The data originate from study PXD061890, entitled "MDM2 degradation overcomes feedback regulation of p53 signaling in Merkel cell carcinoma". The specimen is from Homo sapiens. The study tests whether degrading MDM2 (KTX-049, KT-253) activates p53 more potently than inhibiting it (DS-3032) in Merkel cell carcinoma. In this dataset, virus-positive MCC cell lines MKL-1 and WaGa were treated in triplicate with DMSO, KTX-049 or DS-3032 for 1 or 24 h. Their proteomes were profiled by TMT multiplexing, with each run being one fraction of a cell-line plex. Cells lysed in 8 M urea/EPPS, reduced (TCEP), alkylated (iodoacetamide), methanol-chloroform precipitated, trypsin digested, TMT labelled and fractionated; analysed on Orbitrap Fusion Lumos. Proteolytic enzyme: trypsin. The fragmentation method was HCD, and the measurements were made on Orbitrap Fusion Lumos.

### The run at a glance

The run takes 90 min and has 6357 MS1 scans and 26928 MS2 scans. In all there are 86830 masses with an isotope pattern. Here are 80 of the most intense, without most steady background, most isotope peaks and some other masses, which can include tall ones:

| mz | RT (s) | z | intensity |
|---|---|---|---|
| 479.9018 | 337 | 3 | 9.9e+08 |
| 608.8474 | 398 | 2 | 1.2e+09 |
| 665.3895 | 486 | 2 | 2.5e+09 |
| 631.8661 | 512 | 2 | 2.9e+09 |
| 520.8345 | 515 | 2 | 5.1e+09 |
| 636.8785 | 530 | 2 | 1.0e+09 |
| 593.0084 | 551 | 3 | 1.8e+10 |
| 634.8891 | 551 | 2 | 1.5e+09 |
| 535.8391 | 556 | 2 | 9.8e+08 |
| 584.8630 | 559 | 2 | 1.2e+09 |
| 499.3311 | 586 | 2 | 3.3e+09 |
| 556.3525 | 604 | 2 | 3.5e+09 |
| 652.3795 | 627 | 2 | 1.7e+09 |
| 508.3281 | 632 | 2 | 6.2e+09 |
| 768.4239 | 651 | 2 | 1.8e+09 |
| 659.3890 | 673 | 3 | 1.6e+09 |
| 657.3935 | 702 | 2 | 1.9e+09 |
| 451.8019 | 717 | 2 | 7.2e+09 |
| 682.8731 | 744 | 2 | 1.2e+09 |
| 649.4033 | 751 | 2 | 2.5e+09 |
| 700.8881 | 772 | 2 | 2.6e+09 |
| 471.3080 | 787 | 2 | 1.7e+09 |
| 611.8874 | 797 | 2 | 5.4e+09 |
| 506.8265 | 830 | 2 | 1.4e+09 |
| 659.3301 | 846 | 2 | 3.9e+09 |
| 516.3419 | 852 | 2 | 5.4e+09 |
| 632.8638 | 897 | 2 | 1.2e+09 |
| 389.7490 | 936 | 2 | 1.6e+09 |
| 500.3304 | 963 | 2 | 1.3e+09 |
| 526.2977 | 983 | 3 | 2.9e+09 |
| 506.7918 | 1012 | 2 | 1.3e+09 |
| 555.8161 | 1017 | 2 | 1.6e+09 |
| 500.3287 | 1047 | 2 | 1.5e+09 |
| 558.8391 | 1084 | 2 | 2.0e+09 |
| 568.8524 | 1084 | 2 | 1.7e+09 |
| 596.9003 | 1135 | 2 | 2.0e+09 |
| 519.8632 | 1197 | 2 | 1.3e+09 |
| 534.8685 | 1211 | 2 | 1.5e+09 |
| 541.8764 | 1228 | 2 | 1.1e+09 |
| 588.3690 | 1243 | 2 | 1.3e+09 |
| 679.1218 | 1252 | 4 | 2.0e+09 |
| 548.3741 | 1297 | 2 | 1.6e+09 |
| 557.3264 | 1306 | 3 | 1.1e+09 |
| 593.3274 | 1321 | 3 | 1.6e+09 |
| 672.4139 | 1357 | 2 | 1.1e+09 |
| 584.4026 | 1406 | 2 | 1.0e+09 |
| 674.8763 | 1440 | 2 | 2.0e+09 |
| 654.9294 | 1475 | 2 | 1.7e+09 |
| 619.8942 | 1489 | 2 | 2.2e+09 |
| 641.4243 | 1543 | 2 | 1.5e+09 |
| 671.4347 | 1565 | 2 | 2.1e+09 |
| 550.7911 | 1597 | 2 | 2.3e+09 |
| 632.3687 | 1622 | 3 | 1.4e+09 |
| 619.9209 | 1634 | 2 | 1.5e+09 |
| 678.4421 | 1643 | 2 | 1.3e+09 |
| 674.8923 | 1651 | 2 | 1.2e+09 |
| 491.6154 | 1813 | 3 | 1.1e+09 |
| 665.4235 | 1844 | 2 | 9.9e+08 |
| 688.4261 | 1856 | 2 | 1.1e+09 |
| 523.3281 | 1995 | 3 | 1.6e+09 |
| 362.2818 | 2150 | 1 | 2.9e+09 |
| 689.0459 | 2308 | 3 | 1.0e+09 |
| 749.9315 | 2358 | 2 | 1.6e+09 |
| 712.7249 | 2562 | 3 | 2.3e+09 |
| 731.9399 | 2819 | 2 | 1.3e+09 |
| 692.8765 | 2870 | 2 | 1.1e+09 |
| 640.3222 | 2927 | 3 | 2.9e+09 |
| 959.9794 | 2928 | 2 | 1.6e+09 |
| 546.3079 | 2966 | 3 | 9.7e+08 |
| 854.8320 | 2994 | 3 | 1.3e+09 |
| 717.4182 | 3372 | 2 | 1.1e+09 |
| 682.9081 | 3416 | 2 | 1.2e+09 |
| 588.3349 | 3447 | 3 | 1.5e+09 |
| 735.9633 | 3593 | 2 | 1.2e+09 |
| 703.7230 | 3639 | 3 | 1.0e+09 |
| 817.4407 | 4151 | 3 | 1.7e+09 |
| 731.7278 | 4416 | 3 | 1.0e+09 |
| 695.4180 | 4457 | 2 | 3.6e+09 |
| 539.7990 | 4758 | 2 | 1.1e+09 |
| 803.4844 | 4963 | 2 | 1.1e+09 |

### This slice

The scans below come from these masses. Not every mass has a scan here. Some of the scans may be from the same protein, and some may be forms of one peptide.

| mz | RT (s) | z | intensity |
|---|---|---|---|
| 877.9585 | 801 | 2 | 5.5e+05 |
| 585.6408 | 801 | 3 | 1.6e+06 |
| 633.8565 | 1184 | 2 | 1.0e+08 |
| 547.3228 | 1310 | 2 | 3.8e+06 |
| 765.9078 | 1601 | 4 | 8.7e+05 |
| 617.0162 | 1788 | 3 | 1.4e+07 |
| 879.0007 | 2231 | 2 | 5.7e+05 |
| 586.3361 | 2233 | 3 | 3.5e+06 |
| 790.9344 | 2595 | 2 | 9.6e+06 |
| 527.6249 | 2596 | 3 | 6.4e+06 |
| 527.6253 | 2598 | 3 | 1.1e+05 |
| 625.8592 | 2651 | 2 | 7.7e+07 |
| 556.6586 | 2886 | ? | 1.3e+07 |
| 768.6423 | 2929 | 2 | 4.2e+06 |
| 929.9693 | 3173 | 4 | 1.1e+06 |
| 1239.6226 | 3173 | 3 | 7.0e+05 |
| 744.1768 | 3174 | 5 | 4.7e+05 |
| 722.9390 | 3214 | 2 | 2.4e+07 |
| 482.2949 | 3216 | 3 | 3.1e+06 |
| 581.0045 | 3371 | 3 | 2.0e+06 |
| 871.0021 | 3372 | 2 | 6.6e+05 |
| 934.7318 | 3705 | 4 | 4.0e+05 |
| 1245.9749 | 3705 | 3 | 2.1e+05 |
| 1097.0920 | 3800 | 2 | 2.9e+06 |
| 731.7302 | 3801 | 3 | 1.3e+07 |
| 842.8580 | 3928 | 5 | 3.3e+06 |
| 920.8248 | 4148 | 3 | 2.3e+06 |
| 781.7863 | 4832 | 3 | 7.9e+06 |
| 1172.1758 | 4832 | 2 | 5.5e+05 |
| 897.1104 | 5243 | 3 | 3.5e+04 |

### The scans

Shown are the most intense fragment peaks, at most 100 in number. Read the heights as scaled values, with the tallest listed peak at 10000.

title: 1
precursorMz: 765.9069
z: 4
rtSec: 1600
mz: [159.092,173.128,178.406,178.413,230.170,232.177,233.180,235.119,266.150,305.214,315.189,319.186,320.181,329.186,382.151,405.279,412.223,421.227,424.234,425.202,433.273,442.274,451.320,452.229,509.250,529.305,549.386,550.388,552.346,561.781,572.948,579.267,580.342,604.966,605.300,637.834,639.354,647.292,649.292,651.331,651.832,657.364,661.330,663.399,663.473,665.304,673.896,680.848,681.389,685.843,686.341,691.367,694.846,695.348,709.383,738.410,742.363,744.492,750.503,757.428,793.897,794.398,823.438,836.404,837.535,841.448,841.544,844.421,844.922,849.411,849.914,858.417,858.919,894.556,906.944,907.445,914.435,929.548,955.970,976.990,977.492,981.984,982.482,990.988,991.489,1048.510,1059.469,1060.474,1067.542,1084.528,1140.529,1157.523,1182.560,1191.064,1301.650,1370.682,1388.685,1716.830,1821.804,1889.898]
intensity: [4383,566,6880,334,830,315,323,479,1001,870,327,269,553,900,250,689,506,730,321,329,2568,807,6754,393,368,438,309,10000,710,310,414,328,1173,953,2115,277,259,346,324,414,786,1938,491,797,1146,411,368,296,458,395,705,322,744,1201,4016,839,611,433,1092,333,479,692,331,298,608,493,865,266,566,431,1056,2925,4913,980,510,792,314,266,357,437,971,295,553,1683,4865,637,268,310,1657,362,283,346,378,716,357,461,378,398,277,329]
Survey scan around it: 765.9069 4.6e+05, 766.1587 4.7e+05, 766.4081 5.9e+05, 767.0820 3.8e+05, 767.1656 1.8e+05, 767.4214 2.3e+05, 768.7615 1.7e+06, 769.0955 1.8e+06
Proposed peptide: (+304.21)-HSQPSPEPHSPTEPPAWGSSIVK(+304.21)
Assignment confidence: 99%
Close rivals: none
Peak labels:
m/z 159.092: W immonium
m/z 235.119: int(PH)
m/z 266.150: int(PPA)
m/z 305.214: whole tag
m/z 320.181: b3-H2O++
m/z 329.186: b3++
m/z 412.223: b5-H2O++
m/z 421.227: b5++
m/z 425.202: int(PTEP)
m/z 442.274: b1
m/z 451.320: y1
m/z 452.229: int(PPAW)
m/z 509.250: int(PPAWG)
m/z 529.305: b2
m/z 550.388: y2
m/z 604.966: b14+++
m/z 639.354: b3-H2O
m/z 649.292: int(PHSPTE)
m/z 651.331: b9++
m/z 657.364: b3
m/z 663.473: y3
m/z 685.843: b10-H2O++
m/z 694.846: b10++
m/z 695.348: b10++ M+1
m/z 750.503: y4
m/z 793.897: b12++
m/z 794.398: b12++ M+1
m/z 823.438: b5-H2O
m/z 837.535: y5
m/z 841.448: b5
m/z 849.411: b13-H2O++
m/z 858.417: b13++
m/z 858.919: b13++ M+1
m/z 894.556: y6
m/z 906.944: b14++
m/z 907.445: b14++ M+1
m/z 981.984: b16-H2O++
m/z 982.482: b16-NH3++
m/z 990.988: b16++
m/z 1067.542: b7
m/z 1191.064: b20-NH3++
m/z 1301.650: b9
m/z 1370.682: b10-H2O
m/z 1388.685: b10

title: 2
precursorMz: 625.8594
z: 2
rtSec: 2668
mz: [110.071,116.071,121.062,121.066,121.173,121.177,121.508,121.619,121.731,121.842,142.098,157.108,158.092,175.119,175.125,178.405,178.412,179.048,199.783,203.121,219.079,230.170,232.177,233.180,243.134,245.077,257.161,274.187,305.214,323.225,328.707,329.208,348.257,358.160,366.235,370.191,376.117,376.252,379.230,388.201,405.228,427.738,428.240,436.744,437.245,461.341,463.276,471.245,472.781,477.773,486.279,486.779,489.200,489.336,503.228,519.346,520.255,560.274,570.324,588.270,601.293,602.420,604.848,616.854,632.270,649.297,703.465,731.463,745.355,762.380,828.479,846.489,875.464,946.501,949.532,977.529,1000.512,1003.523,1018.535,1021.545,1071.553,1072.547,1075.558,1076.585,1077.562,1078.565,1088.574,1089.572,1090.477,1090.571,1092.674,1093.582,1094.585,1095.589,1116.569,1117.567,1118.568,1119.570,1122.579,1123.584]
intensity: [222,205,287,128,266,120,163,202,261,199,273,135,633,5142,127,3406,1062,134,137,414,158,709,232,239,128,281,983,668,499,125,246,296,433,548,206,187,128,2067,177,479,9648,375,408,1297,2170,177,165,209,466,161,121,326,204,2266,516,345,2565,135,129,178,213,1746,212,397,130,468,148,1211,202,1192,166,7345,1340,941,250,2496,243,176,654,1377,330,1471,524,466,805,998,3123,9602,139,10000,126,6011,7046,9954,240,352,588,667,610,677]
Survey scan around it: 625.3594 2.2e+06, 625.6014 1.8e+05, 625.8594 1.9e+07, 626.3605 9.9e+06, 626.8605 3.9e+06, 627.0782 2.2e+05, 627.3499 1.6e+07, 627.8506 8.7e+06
Proposed peptide: (+304.21)-AILEDMVR
Assignment confidence: 99%
Close rivals: none
Peak labels:
m/z 157.108: y1-H2O
m/z 158.092: y1-NH3
m/z 175.119: y1
m/z 257.161: y2-NH3
m/z 274.187: y2
m/z 305.214: whole tag
m/z 348.257: a1
m/z 358.160: int(LED)
m/z 376.117: int(EDM)
m/z 376.252: b1
m/z 388.201: y3-NH3
m/z 405.228: y3
m/z 461.341: a2
m/z 471.245: int(ILED)
m/z 489.200: int(LEDM)
m/z 489.336: b2
m/z 503.228: y4-NH3
m/z 520.255: y4
m/z 602.420: b3
m/z 616.854: p-H2O++
m/z 632.270: y5-NH3
m/z 649.297: y5
m/z 703.465: a4
m/z 731.463: b4
m/z 745.355: y6-NH3
m/z 762.380: y6
m/z 828.479: b5-H2O
m/z 846.489: b5
m/z 875.464: y7
m/z 949.532: a6
m/z 977.529: b6

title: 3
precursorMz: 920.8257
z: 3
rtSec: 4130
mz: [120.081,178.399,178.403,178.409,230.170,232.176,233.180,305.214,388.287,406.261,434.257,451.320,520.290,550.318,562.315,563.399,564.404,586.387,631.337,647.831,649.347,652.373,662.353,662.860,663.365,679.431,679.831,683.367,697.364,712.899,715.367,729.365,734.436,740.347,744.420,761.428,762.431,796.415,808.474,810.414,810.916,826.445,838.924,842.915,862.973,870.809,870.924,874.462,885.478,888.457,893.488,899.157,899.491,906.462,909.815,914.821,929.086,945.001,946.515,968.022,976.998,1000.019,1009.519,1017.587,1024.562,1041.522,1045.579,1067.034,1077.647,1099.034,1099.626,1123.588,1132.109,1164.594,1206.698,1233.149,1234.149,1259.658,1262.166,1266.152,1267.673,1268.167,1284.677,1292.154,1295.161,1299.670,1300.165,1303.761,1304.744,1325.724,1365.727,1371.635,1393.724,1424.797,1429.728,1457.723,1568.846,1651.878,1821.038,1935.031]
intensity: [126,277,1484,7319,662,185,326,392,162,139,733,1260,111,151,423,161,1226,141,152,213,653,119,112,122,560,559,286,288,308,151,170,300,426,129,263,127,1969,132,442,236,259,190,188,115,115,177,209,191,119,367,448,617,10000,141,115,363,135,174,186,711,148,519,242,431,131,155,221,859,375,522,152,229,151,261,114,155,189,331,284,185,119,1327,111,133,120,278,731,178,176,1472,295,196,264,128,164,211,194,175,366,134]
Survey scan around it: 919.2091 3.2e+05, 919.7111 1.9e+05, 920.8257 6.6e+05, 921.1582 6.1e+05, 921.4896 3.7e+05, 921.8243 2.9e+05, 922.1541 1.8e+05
Proposed peptide: no reliable match

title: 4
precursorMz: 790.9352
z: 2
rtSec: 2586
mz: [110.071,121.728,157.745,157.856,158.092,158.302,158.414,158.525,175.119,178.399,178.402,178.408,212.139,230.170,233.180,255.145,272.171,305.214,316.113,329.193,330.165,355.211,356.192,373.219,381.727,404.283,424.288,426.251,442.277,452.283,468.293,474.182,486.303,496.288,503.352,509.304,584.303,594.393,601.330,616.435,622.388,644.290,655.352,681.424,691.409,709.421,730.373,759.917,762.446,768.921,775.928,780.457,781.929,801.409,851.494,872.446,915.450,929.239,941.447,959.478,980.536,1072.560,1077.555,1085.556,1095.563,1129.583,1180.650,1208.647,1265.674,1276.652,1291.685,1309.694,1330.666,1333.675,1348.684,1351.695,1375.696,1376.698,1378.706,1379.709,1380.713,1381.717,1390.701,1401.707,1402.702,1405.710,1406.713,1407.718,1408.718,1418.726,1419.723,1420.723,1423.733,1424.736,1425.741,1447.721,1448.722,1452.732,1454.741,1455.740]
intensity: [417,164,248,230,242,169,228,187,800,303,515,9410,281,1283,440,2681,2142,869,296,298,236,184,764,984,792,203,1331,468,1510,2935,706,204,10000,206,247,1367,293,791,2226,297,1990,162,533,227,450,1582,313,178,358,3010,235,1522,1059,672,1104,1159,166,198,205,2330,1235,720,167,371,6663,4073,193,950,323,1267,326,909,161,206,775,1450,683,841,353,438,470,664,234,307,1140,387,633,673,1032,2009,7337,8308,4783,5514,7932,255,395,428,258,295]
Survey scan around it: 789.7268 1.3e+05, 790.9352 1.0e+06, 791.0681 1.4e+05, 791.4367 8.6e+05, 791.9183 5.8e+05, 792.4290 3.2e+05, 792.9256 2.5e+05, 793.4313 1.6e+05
Proposed peptide: (+304.21)-FGLSAAEDITPR
Assignment confidence: 99%
Close rivals: none
Peak labels:
m/z 158.092: y1-NH3
m/z 175.119: y1
m/z 255.145: y2-NH3
m/z 272.171: y2
m/z 305.214: whole tag
m/z 316.113: int(AED)
m/z 330.165: int(DIT)
m/z 355.211: y3-H2O
m/z 356.192: y3-NH3
m/z 373.219: y3
m/z 424.288: a1
m/z 452.283: b1
m/z 468.293: y4-H2O
m/z 486.303: y4
m/z 509.304: b2
m/z 584.303: y5-NH3
m/z 594.393: a3
m/z 601.330: y5
m/z 622.388: b3
m/z 681.424: a4
m/z 691.409: b4-H2O
m/z 709.421: b4
m/z 730.373: y6
m/z 762.446: b5-H2O
m/z 780.457: b5
m/z 781.929: p-H2O++
m/z 801.409: y7
m/z 851.494: b6
m/z 872.446: y8
m/z 959.478: y9
m/z 980.536: b7
m/z 1072.560: y10
m/z 1077.555: b8-H2O
m/z 1095.563: b8
m/z 1129.583: y11
m/z 1180.650: a9
m/z 1208.647: b9
m/z 1291.685: b10-H2O
m/z 1309.694: b10

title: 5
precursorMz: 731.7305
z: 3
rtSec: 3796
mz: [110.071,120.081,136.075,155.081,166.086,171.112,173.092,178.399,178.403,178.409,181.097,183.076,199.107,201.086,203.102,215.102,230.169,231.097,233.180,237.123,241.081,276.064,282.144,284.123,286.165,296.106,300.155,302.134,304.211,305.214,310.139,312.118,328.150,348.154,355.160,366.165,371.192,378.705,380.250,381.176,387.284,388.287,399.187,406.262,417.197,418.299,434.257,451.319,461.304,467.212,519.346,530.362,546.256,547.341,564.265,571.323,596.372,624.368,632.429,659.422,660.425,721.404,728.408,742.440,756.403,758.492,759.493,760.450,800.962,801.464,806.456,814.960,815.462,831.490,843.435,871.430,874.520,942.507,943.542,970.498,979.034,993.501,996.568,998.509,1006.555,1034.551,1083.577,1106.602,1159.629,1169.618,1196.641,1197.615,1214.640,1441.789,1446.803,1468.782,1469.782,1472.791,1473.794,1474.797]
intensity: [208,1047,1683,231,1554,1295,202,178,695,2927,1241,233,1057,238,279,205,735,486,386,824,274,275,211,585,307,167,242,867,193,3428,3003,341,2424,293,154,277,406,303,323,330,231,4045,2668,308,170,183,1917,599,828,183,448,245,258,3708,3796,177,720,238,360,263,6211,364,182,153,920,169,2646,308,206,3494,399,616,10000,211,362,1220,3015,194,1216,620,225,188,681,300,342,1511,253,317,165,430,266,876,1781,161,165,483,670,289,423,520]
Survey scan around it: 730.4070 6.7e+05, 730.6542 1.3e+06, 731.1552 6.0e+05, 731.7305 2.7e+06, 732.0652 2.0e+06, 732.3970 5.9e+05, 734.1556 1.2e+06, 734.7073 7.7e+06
Proposed peptide: (+304.21)-ELLVDC(+57.02)YK(+304.21)PTEAF
Assignment confidence: 99%
Close rivals: none
Peak labels:
m/z 120.081: F immonium
m/z 136.075: Y immonium
m/z 166.086: y1
m/z 171.112: int(PT-CO)
m/z 173.092: int(EA-CO)
m/z 181.097: int(PT-H2O)
m/z 183.076: int(EA-H2O)
m/z 199.107: int(PT)
m/z 201.086: int(EA)
m/z 203.102: int(TE-CO)
m/z 215.102: int(VD)
m/z 231.097: int(TE)
m/z 237.123: y2
m/z 276.064: int(DC(+57.02))
m/z 284.123: int(TEA-H2O)
m/z 302.134: int(TEA)
m/z 305.214: whole tag
m/z 310.139: int(PTE-H2O)
m/z 328.150: int(PTE)
m/z 348.154: y3-H2O
m/z 366.165: y3
m/z 399.187: int(PTEA)
m/z 406.262: a1
m/z 434.257: b1
m/z 467.212: y4
m/z 519.346: a2
m/z 530.362: int(K(+304.21)P)
m/z 546.256: y5-H2O
m/z 547.341: b2
m/z 564.265: y5
m/z 596.372: int(YK(+304.21))
m/z 632.429: a3
m/z 660.425: b3
m/z 756.403: int(C(+57.02)YK(+304.21))
m/z 759.493: b4
m/z 760.450: int(K(+304.21)PTE)
m/z 806.456: b8-H2O++
m/z 815.462: b8++
m/z 871.430: int(DC(+57.02)YK(+304.21))
m/z 874.520: b5
m/z 979.034: b11++
m/z 996.568: y6
m/z 1006.555: a6
m/z 1034.551: b6
m/z 1159.629: y7
m/z 1169.618: a7
m/z 1197.615: b7

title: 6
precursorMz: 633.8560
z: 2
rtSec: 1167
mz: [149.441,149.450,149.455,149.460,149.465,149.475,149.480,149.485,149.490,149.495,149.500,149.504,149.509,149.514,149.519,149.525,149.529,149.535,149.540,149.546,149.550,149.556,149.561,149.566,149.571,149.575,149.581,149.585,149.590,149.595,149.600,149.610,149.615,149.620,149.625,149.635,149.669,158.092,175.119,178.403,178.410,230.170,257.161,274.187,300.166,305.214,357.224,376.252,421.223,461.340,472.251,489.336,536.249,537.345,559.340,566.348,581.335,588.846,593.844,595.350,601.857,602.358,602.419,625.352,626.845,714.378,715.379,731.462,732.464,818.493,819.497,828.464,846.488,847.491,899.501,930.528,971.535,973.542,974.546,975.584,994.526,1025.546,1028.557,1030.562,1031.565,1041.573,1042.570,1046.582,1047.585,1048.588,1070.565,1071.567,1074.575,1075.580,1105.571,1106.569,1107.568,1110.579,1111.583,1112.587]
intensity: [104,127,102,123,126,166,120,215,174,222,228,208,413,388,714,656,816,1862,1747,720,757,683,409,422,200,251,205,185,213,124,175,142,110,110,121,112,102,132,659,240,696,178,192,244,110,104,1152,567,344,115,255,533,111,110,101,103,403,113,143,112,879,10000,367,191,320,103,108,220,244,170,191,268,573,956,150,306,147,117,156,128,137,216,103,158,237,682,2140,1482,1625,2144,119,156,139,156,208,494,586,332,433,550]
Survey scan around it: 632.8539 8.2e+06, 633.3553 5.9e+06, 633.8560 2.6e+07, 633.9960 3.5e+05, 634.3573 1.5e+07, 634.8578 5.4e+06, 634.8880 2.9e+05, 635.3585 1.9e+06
Compared with scan 2, this peptide measures about 15.99 Da heavier. The peaks in common include that scan's b1, b2, b3, b4, b5, y1 and y2. Moved by the same mass: that scan's y3 to 421.223, y4 to 536.249.
Proposed peptide: (+304.21)-AILEDM(+15.99)VR
Assignment confidence: 90%
Close rivals: none
Peak labels:
m/z 158.092: y1-NH3
m/z 175.119: y1
m/z 257.161: y2-NH3
m/z 274.187: y2
m/z 305.214: whole tag
m/z 357.224: y3-CH4SO
m/z 376.252: b1
m/z 421.223: y3
m/z 461.340: a2
m/z 472.251: y4-CH4SO
m/z 489.336: b2
m/z 536.249: y4
m/z 601.857: p-CH4SO++
m/z 602.419: b3
m/z 714.378: y6-CH4SO
m/z 731.462: b4
m/z 818.493: a5
m/z 846.488: b5
m/z 1074.575: b7-H2O
m/z 1075.580: b7-H2O M+1

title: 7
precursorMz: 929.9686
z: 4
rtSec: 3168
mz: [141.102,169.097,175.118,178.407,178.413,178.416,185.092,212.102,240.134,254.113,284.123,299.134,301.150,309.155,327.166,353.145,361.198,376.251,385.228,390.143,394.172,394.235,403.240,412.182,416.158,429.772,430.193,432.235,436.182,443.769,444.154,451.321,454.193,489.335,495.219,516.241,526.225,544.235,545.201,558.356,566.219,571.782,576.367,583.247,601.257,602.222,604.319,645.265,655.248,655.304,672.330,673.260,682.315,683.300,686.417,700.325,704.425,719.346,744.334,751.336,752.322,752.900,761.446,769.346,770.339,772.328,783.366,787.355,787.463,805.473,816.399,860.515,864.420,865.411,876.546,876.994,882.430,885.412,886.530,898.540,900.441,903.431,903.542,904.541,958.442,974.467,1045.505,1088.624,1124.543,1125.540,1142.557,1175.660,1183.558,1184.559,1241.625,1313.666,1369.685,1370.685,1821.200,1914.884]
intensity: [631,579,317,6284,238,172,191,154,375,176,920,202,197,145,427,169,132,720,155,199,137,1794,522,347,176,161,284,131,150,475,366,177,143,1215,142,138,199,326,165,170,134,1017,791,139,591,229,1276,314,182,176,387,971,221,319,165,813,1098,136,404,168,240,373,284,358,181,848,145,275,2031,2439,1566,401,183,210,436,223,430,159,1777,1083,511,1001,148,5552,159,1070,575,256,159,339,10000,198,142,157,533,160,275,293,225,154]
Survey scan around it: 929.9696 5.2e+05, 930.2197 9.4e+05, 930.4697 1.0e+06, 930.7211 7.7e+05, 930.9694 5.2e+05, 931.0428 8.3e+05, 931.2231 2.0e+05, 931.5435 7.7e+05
Proposed peptide: (+304.21)-ALSQTVPSSGTNGVSLPADC(+57.02)TGAVPAASPDTAAWR
Assignment confidence: 99%
Close rivals: none
Peak labels:
m/z 141.102: int(PA-CO)
m/z 169.097: int(PA)
m/z 175.118: y1
m/z 185.092: int(PS)
m/z 240.134: int(PAA)
m/z 284.123: int(PAD)
m/z 327.166: int(PAAS)
m/z 361.198: y2
m/z 376.251: b1
m/z 390.143: int(C(+57.02)TGA)
m/z 430.193: int(PSSGT)
m/z 432.235: y3
m/z 444.154: int(PADC(+57.02))
m/z 489.335: b2
m/z 544.235: int(PSSGTN)
m/z 545.201: int(PADC(+57.02)T)
m/z 558.356: b3-H2O
m/z 571.782: y11++
m/z 576.367: b3
m/z 602.222: int(PADC(+57.02)TG)
m/z 604.319: y5
m/z 686.417: b4-H2O
m/z 704.425: b4
m/z 719.346: y6
m/z 787.463: b5-H2O
m/z 805.473: b5
m/z 816.399: y7
m/z 876.546: a6
m/z 885.412: y8-H2O
m/z 886.530: b6-H2O
m/z 903.431: y8
m/z 904.541: b6
m/z 974.467: y9
m/z 1045.505: y10
m/z 1088.624: b8
m/z 1124.543: y11-H2O
m/z 1125.540: y11-NH3
m/z 1142.557: y11
m/z 1175.660: b9
m/z 1183.558: y24-H2O++
m/z 1241.625: y12
m/z 1369.685: y14
m/z 1370.685: y14 M+1

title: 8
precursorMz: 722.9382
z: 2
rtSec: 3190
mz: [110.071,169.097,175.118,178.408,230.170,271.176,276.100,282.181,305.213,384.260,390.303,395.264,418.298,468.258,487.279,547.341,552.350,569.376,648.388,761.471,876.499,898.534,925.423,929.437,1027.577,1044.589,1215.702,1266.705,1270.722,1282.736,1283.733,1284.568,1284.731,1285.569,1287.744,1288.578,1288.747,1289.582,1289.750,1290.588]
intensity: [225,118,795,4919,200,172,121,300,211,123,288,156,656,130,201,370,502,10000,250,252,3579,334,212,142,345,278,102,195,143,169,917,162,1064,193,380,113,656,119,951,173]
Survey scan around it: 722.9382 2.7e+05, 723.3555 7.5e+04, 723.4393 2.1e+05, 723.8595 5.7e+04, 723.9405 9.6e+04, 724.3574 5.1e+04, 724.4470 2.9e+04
Proposed peptide: (+304.21)-IETLDPALIR
Assignment confidence: 99%
Close rivals: none
Peak labels:
m/z 169.097: int(PA)
m/z 175.118: y1
m/z 271.176: y2-NH3
m/z 282.181: int(PAL)
m/z 305.213: whole tag
m/z 384.260: y3-NH3
m/z 390.303: a1
m/z 395.264: int(PALI)
m/z 418.298: b1
m/z 547.341: b2
m/z 552.350: y5-NH3
m/z 569.376: y5
m/z 648.388: b3
m/z 761.471: b4
m/z 876.499: b5
m/z 898.534: y8
m/z 1027.577: y9
m/z 1044.589: b7

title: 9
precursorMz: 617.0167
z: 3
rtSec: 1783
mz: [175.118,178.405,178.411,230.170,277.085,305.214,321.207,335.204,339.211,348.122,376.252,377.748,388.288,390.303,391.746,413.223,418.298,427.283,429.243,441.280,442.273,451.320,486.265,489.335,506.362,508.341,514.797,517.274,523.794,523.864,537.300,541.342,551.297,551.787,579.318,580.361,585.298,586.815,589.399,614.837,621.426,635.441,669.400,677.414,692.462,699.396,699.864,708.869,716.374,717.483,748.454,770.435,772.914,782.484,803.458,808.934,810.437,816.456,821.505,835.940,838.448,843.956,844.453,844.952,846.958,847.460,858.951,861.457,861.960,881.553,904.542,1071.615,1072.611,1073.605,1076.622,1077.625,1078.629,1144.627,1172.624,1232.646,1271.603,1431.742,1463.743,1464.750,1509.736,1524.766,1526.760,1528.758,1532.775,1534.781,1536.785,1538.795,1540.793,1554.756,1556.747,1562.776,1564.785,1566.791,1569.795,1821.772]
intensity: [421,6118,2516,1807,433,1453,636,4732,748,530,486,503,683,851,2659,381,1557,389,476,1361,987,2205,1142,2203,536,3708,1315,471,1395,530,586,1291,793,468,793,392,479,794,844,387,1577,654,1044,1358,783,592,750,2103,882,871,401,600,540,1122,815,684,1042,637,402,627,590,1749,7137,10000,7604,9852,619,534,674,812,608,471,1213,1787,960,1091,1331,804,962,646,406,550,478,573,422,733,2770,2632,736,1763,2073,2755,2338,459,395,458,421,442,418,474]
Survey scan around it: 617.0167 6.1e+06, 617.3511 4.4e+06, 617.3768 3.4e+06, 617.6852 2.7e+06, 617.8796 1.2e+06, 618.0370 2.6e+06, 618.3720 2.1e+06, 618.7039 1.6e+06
Proposed peptide: no reliable match

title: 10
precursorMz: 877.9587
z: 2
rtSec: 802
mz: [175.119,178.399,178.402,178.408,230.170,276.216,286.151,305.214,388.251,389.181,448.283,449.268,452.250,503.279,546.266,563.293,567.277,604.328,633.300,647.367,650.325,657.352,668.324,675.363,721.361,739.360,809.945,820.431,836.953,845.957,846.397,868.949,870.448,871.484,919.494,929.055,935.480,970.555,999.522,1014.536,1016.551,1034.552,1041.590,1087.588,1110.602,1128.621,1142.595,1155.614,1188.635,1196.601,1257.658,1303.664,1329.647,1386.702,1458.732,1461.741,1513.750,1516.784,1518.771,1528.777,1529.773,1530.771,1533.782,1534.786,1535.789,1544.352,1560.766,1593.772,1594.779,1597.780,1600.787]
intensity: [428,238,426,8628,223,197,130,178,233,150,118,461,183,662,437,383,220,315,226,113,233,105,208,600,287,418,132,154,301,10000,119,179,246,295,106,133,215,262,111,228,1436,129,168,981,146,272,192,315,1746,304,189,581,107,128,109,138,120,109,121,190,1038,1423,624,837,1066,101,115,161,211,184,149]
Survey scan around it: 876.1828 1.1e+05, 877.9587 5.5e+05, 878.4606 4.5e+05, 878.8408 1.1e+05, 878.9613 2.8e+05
Proposed peptide: (+304.21)-M(+15.99)DTAPVVASPYQR
Assignment confidence: 99%
Close rivals: none
Peak labels:
m/z 175.119: y1
m/z 286.151: y2-NH3
m/z 305.214: whole tag
m/z 389.181: int(PYQ)
m/z 452.250: b1
m/z 503.279: b2-CH4SO
m/z 546.266: y4-NH3
m/z 563.293: y4
m/z 567.277: b2
m/z 604.328: b3-CH4SO
m/z 633.300: y5-NH3
m/z 650.325: y5
m/z 668.324: b3
m/z 675.363: b4-CH4SO
m/z 721.361: y6
m/z 739.360: b4
m/z 820.431: y7
m/z 845.957: p-CH4SO++
m/z 868.949: p-H2O++
m/z 871.484: b6-CH4SO
m/z 919.494: y8
m/z 935.480: b6
m/z 970.555: b7-CH4SO
m/z 999.522: y9-NH3
m/z 1016.551: y9
m/z 1034.552: b7
m/z 1041.590: b8-CH4SO
m/z 1087.588: y10
m/z 1128.621: b9-CH4SO
m/z 1188.635: y11
m/z 1303.664: y12

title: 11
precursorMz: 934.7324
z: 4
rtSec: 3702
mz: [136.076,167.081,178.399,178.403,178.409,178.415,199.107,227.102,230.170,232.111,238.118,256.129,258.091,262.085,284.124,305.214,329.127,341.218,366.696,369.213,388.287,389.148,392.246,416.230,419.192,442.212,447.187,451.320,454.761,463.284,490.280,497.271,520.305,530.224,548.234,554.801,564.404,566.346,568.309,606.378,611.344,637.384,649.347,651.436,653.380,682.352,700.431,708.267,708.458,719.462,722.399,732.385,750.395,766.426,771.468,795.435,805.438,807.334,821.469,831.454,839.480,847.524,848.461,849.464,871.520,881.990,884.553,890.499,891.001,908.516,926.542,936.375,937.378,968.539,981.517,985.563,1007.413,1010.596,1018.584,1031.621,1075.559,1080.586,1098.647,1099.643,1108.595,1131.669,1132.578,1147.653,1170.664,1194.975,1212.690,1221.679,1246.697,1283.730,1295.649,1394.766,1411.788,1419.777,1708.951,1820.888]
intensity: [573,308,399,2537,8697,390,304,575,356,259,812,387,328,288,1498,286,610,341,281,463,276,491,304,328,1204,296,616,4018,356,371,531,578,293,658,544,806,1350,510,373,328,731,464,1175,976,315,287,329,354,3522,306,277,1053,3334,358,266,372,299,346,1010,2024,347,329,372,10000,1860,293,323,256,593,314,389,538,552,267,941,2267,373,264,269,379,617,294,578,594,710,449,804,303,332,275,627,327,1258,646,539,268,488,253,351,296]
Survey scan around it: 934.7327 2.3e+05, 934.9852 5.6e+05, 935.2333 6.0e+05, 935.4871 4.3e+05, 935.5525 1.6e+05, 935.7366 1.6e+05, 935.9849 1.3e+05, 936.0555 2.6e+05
Proposed peptide: (+304.21)-SAGETVPEGYTC(+57.02)VEATPSALQANLNYGSLK(+304.21)
Assignment confidence: 99%
Close rivals: none
Peak labels:
m/z 136.076: Y immonium
m/z 199.107: int(TP)
m/z 227.102: int(PE)
m/z 238.118: int(PSA-H2O)
m/z 256.129: int(PSA)
m/z 262.085: int(TC(+57.02))
m/z 284.124: int(PEG)
m/z 305.214: whole tag
m/z 369.213: int(PSAL)
m/z 389.148: int(C(+57.02)VE)
m/z 392.246: b1
m/z 447.187: int(PEGY)
m/z 451.320: y1
m/z 463.284: b2
m/z 497.271: int(PSALQ)
m/z 520.305: b3
m/z 548.234: int(PEGYT)
m/z 564.404: y2
m/z 568.309: int(PSALQA)
m/z 649.347: b4
m/z 651.436: y3
m/z 708.267: int(PEGYTC(+57.02))
m/z 708.458: y4
m/z 722.399: a5
m/z 732.385: b5-H2O
m/z 750.395: b5
m/z 821.469: a6
m/z 831.454: b6-H2O
m/z 849.464: b6
m/z 871.520: y5
m/z 881.990: y14-NH3++
m/z 890.499: y14++
m/z 968.539: y6-NH3
m/z 985.563: y6
m/z 1075.559: b8
m/z 1098.647: y7
m/z 1099.643: y7 M+1
m/z 1132.578: b9
m/z 1212.690: y8
m/z 1283.730: y9
m/z 1295.649: b10
m/z 1394.766: y10-NH3
m/z 1411.788: y10
Probably mixed in: (+304.21)-VVYGGGAAEISC(+57.02)ALAVSQEADK(+304.21)/3 at m/z 935.17, with y2 566.346, y3 637.384, y4 766.426, b7 908.516, y6 981.517, y7 1080.586, b9 1108.595, b10 1221.679

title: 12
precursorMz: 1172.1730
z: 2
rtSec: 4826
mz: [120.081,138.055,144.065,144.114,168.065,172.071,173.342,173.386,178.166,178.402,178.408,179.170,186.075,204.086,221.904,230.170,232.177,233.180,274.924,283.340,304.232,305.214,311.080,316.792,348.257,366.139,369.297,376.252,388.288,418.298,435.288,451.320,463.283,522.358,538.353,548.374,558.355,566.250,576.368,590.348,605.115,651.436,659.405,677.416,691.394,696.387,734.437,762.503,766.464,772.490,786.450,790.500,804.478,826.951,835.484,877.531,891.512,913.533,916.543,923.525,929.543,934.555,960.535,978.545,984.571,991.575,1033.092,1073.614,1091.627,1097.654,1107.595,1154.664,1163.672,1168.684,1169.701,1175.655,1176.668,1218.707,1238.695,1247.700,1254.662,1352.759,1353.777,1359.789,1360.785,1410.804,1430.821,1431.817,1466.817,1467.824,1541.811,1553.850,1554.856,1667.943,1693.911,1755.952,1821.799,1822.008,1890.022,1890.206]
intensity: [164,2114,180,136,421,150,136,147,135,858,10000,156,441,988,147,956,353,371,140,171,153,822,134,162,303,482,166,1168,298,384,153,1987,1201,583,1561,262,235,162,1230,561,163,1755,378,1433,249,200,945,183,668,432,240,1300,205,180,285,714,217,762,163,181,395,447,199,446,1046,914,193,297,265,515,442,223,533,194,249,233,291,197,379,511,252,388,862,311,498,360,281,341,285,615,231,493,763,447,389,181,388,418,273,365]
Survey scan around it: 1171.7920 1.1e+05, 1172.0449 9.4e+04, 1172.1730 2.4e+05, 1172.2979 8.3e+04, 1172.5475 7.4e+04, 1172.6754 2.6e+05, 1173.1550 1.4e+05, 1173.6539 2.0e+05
Proposed peptide: (+304.21)-ASLTLSGGPSALAFDLSK(+304.21)
Assignment confidence: 99%
Close rivals: none
Peak labels:
m/z 120.081: F immonium
m/z 305.214: whole tag
m/z 348.257: a1
m/z 376.252: b1
m/z 435.288: a2
m/z 451.320: y1
m/z 463.283: b2
m/z 538.353: y2
m/z 548.374: a3
m/z 558.355: b3-H2O
m/z 576.368: b3
m/z 651.436: y3
m/z 659.405: b4-H2O
m/z 677.416: b4
m/z 762.503: a5
m/z 766.464: y4
m/z 772.490: b5-H2O
m/z 790.500: b5
m/z 877.531: b6
m/z 913.533: y5
m/z 916.543: b7-H2O
m/z 934.555: b7
m/z 984.571: y6
m/z 991.575: b8
m/z 1097.654: y7
m/z 1163.672: p-NH3++
m/z 1168.684: y8
m/z 1175.655: b10
m/z 1176.668: b10 M+1
m/z 1238.695: y9-NH3
m/z 1359.789: b12
m/z 1360.785: b12 M+1
m/z 1430.821: b13
m/z 1431.817: b13 M+1
m/z 1466.817: y12
m/z 1553.850: y13
m/z 1554.856: y13 M+1

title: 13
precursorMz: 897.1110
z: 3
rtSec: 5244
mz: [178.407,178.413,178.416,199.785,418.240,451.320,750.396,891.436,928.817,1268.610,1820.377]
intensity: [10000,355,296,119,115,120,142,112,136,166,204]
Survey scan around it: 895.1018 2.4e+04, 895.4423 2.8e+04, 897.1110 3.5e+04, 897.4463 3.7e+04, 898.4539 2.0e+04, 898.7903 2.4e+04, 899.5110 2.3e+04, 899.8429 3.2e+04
Proposed peptide: no confident match

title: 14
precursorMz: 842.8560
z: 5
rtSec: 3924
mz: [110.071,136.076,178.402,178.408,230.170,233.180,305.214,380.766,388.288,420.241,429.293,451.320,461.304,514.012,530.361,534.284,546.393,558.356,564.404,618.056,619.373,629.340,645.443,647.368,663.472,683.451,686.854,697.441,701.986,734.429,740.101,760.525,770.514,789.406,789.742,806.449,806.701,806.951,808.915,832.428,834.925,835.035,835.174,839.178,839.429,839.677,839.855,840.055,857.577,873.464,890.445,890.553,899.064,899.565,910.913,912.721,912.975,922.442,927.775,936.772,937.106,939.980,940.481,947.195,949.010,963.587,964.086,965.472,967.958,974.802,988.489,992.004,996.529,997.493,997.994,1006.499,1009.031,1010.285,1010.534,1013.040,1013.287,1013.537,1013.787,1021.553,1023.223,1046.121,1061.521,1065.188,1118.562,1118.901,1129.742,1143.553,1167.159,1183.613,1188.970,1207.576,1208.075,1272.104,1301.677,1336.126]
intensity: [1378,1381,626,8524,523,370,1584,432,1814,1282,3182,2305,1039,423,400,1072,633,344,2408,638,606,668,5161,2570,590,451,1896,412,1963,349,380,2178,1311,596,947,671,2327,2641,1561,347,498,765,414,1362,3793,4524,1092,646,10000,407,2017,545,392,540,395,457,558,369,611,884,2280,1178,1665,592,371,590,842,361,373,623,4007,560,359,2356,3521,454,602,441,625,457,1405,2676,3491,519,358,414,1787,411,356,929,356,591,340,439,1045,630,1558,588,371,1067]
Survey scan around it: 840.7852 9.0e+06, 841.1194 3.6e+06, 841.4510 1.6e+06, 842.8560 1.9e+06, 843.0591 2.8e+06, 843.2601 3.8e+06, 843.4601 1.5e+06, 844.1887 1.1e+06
Proposed peptide: (+304.21)-DNIPEDLRDPFYVDQYEQEHIK(+304.21)PPVIK(+304.21)
Assignment confidence: 99%
Close rivals: none
Peak labels:
m/z 110.071: H immonium
m/z 136.076: Y immonium
m/z 305.214: whole tag
m/z 380.766: y4++
m/z 420.241: b1
m/z 429.293: y5++
m/z 451.320: y1
m/z 514.012: y8+++
m/z 530.361: int(K(+304.21)P)
m/z 534.284: b2
m/z 546.393: y2-H2O
m/z 564.404: y2
m/z 619.373: a3
m/z 629.340: b8++
m/z 645.443: y6++
m/z 647.368: b3
m/z 663.472: y3
m/z 683.451: int(HIK(+304.21))
m/z 686.854: b9++
m/z 701.986: y7++
m/z 760.525: y4
m/z 770.514: y8++
m/z 808.915: b11++
m/z 835.035: y9++
m/z 857.577: y5
m/z 873.464: b5
m/z 890.445: b12++
m/z 890.553: y10-NH3++
m/z 899.064: y10++
m/z 899.565: y10++ M+1
m/z 936.772: b20+++
m/z 937.106: b20+++ M+1
m/z 939.980: b13++
m/z 940.481: b13++ M+1
m/z 963.587: y11++
m/z 964.086: y11++ M+1
m/z 988.489: b6
m/z 997.493: b14++
m/z 997.994: b14++ M+1
m/z 1061.521: b15++
m/z 1118.562: b22+++
m/z 1118.901: b22+++ M+1
m/z 1207.576: b17++
m/z 1208.075: b17++ M+1
m/z 1336.126: b19++

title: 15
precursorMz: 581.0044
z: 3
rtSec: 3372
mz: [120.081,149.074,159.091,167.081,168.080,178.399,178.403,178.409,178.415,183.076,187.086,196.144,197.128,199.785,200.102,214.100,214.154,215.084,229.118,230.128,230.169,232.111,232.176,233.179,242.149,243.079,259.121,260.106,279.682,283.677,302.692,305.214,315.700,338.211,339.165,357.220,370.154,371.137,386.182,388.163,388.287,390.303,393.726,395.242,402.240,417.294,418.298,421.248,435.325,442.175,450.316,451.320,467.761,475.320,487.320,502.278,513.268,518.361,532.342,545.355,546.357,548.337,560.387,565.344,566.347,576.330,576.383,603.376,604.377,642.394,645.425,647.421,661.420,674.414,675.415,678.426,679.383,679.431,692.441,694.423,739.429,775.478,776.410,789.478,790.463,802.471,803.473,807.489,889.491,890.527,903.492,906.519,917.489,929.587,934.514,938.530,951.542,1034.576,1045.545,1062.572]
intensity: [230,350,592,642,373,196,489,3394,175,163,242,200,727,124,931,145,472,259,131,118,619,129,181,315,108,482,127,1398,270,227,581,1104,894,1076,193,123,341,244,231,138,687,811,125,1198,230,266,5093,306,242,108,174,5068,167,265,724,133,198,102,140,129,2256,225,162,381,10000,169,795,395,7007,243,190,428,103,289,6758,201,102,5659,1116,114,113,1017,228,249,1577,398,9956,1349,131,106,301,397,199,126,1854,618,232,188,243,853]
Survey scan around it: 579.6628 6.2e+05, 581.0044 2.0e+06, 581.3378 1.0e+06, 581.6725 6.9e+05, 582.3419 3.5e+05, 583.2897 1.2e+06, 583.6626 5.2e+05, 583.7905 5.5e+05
Proposed peptide: (+304.21)-LWAQMQIDK(+304.21)
Assignment confidence: 99%
Close rivals: none
Peak labels:
m/z 159.091: W immonium
m/z 200.102: int(AQ)
m/z 214.154: int(QI-CO)
m/z 229.118: int(ID)
m/z 232.111: int(QM-CO)
m/z 242.149: int(QI)
m/z 260.106: int(QM)
m/z 283.677: y2++
m/z 305.214: whole tag
m/z 386.182: int(WAQ)
m/z 388.163: int(QMQ)
m/z 390.303: a1
m/z 395.242: y4-H2O++
m/z 418.298: b1
m/z 451.320: y1
m/z 548.337: y2-H2O
m/z 566.347: y2
m/z 576.383: a2
m/z 604.377: b2
m/z 647.421: a3
m/z 661.420: y3-H2O
m/z 675.415: b3
m/z 679.431: y3
m/z 775.478: a4
m/z 789.478: y4-H2O
m/z 790.463: y4-NH3
m/z 803.473: b4
m/z 807.489: y4
m/z 906.519: a5
m/z 917.489: b5-NH3
m/z 934.514: b5
m/z 938.530: y5
m/z 1034.576: a6
m/z 1045.545: b6-NH3
m/z 1062.572: b6

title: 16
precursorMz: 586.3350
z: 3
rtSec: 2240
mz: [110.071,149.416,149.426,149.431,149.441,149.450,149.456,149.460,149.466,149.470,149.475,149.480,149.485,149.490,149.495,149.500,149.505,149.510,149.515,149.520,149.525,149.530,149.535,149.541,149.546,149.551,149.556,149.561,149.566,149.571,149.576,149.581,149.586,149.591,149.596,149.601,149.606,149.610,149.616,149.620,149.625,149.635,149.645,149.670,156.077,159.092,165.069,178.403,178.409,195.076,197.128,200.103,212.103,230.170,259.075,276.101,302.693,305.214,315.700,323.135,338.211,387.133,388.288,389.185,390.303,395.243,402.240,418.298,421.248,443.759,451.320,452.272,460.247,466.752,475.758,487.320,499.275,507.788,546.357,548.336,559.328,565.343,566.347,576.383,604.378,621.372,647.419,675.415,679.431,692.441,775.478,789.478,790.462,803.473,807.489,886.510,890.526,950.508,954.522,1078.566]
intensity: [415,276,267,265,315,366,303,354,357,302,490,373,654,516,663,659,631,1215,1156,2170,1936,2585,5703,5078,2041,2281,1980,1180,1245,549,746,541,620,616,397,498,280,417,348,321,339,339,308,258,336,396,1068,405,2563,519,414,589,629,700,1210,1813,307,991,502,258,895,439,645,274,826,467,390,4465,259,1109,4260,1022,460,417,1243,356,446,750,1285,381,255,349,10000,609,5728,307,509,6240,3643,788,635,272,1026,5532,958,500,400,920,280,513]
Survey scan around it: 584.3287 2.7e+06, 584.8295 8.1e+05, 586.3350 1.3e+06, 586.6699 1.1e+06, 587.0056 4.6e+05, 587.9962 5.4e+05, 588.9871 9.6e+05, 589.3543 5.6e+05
Relative to scan 15, this peptide measures about 15.99 Da heavier. Shared peaks include that scan's b1, b2, b3, b4, y1, y2, y3 and y4. Shifted by that mass: that scan's b5 to 950.508, b6 to 1078.566, y5 to 954.522.
Proposed peptide: (+304.21)-LWAQM(+15.99)QIDK(+304.21)
Assignment confidence: 99%
Close rivals: none
Peak labels:
m/z 159.092: W immonium
m/z 200.103: int(AQ)
m/z 276.101: int(QM(+15.99))
m/z 305.214: whole tag
m/z 389.185: int(M(+15.99)QI)
m/z 390.303: a1
m/z 395.243: y4-H2O++
m/z 418.298: b1
m/z 451.320: y1
m/z 548.336: y2-H2O
m/z 566.347: y2
m/z 576.383: a2
m/z 604.378: b2
m/z 647.419: a3
m/z 675.415: b3
m/z 679.431: y3
m/z 775.478: a4
m/z 789.478: y4-H2O
m/z 790.462: y4-NH3
m/z 803.473: b4
m/z 807.489: y4
m/z 886.510: b5-CH4SO
m/z 890.526: y5-CH4SO
m/z 950.508: b5
m/z 954.522: y5
m/z 1078.566: b6

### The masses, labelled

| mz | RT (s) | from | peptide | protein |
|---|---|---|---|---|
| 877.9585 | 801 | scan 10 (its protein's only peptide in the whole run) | (+304.21)-M(+15.99)DTAPVVASPYQR | ZMAT4 (rests on one peptide) |
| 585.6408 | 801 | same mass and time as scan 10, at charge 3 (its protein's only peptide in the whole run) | (+304.21)-M(+15.99)DTAPVVASPYQR | ZMAT4 (rests on one peptide) |
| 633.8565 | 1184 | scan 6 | (+304.21)-AILEDM(+15.99)VR | ACSL1 (or a close relative) |
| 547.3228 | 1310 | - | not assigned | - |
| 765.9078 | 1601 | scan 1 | (+304.21)-HSQPSPEPHSPTEPPAWGSSIVK(+304.21) | DENND4C |
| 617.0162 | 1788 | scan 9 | not assigned | - |
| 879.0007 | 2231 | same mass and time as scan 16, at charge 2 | (+304.21)-LWAQM(+15.99)QIDK(+304.21) | RANBP3 |
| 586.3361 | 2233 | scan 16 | (+304.21)-LWAQM(+15.99)QIDK(+304.21) | RANBP3 |
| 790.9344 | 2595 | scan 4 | (+304.21)-FGLSAAEDITPR | PAXX |
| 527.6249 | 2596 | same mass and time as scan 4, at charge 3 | (+304.21)-FGLSAAEDITPR | PAXX |
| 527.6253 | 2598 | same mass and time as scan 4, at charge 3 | (+304.21)-FGLSAAEDITPR | PAXX |
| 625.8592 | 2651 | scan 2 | (+304.21)-AILEDMVR | ACSL1 (or a close relative) |
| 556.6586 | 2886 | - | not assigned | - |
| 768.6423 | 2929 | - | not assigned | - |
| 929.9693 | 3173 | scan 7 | (+304.21)-ALSQTVPSSGTNGVSLPADC(+57.02)TGAVPAASPDTAAWR | RANBP3 |
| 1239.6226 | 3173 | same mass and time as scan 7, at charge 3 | (+304.21)-ALSQTVPSSGTNGVSLPADC(+57.02)TGAVPAASPDTAAWR | RANBP3 |
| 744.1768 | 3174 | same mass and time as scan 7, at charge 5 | (+304.21)-ALSQTVPSSGTNGVSLPADC(+57.02)TGAVPAASPDTAAWR | RANBP3 |
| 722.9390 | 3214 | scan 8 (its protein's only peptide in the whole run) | (+304.21)-IETLDPALIR | PSMC1 (rests on one peptide) |
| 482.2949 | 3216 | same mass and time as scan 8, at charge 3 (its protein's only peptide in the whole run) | (+304.21)-IETLDPALIR | PSMC1 (rests on one peptide) |
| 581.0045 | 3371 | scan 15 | (+304.21)-LWAQMQIDK(+304.21) | RANBP3 |
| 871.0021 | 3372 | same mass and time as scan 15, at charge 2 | (+304.21)-LWAQMQIDK(+304.21) | RANBP3 |
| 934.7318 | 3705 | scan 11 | (+304.21)-SAGETVPEGYTC(+57.02)VEATPSALQANLNYGSLK(+304.21) | DENND4C |
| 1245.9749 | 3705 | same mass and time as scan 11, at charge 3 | (+304.21)-SAGETVPEGYTC(+57.02)VEATPSALQANLNYGSLK(+304.21) | DENND4C |
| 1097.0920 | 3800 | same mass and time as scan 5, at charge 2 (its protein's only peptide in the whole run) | (+304.21)-ELLVDC(+57.02)YK(+304.21)PTEAF | PPP1R14B (or a close relative) (rests on one peptide) |
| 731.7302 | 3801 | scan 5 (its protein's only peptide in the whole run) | (+304.21)-ELLVDC(+57.02)YK(+304.21)PTEAF | PPP1R14B (or a close relative) (rests on one peptide) |
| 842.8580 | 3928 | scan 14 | (+304.21)-DNIPEDLRDPFYVDQYEQEHIK(+304.21)PPVIK(+304.21) | CAMSAP1 |
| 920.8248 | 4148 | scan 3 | not assigned | - |
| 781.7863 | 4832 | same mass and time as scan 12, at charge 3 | (+304.21)-ASLTLSGGPSALAFDLSK(+304.21) | PAXX |
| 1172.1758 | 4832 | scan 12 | (+304.21)-ASLTLSGGPSALAFDLSK(+304.21) | PAXX |
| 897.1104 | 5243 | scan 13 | not assigned | - |

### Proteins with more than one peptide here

- Scans 1 and 11: 2 peptides of DENN domain-containing protein 4C (DENND4C, Q5VZ89). These scans cover residues 52-81 and 964-986 of its 1909 residues.
- Scans 4 and 12: 2 peptides of Protein PAXX (PAXX, Q9BUH6). These scans cover residues 64-75 and 94-111 of its 204 residues.
- Scans 7, 15 and 16: 2 peptides of Ran-binding protein 3 (RANBP3, Q9H6Z4). These scans cover residues 184-218 and 459-467 of its 567 residues.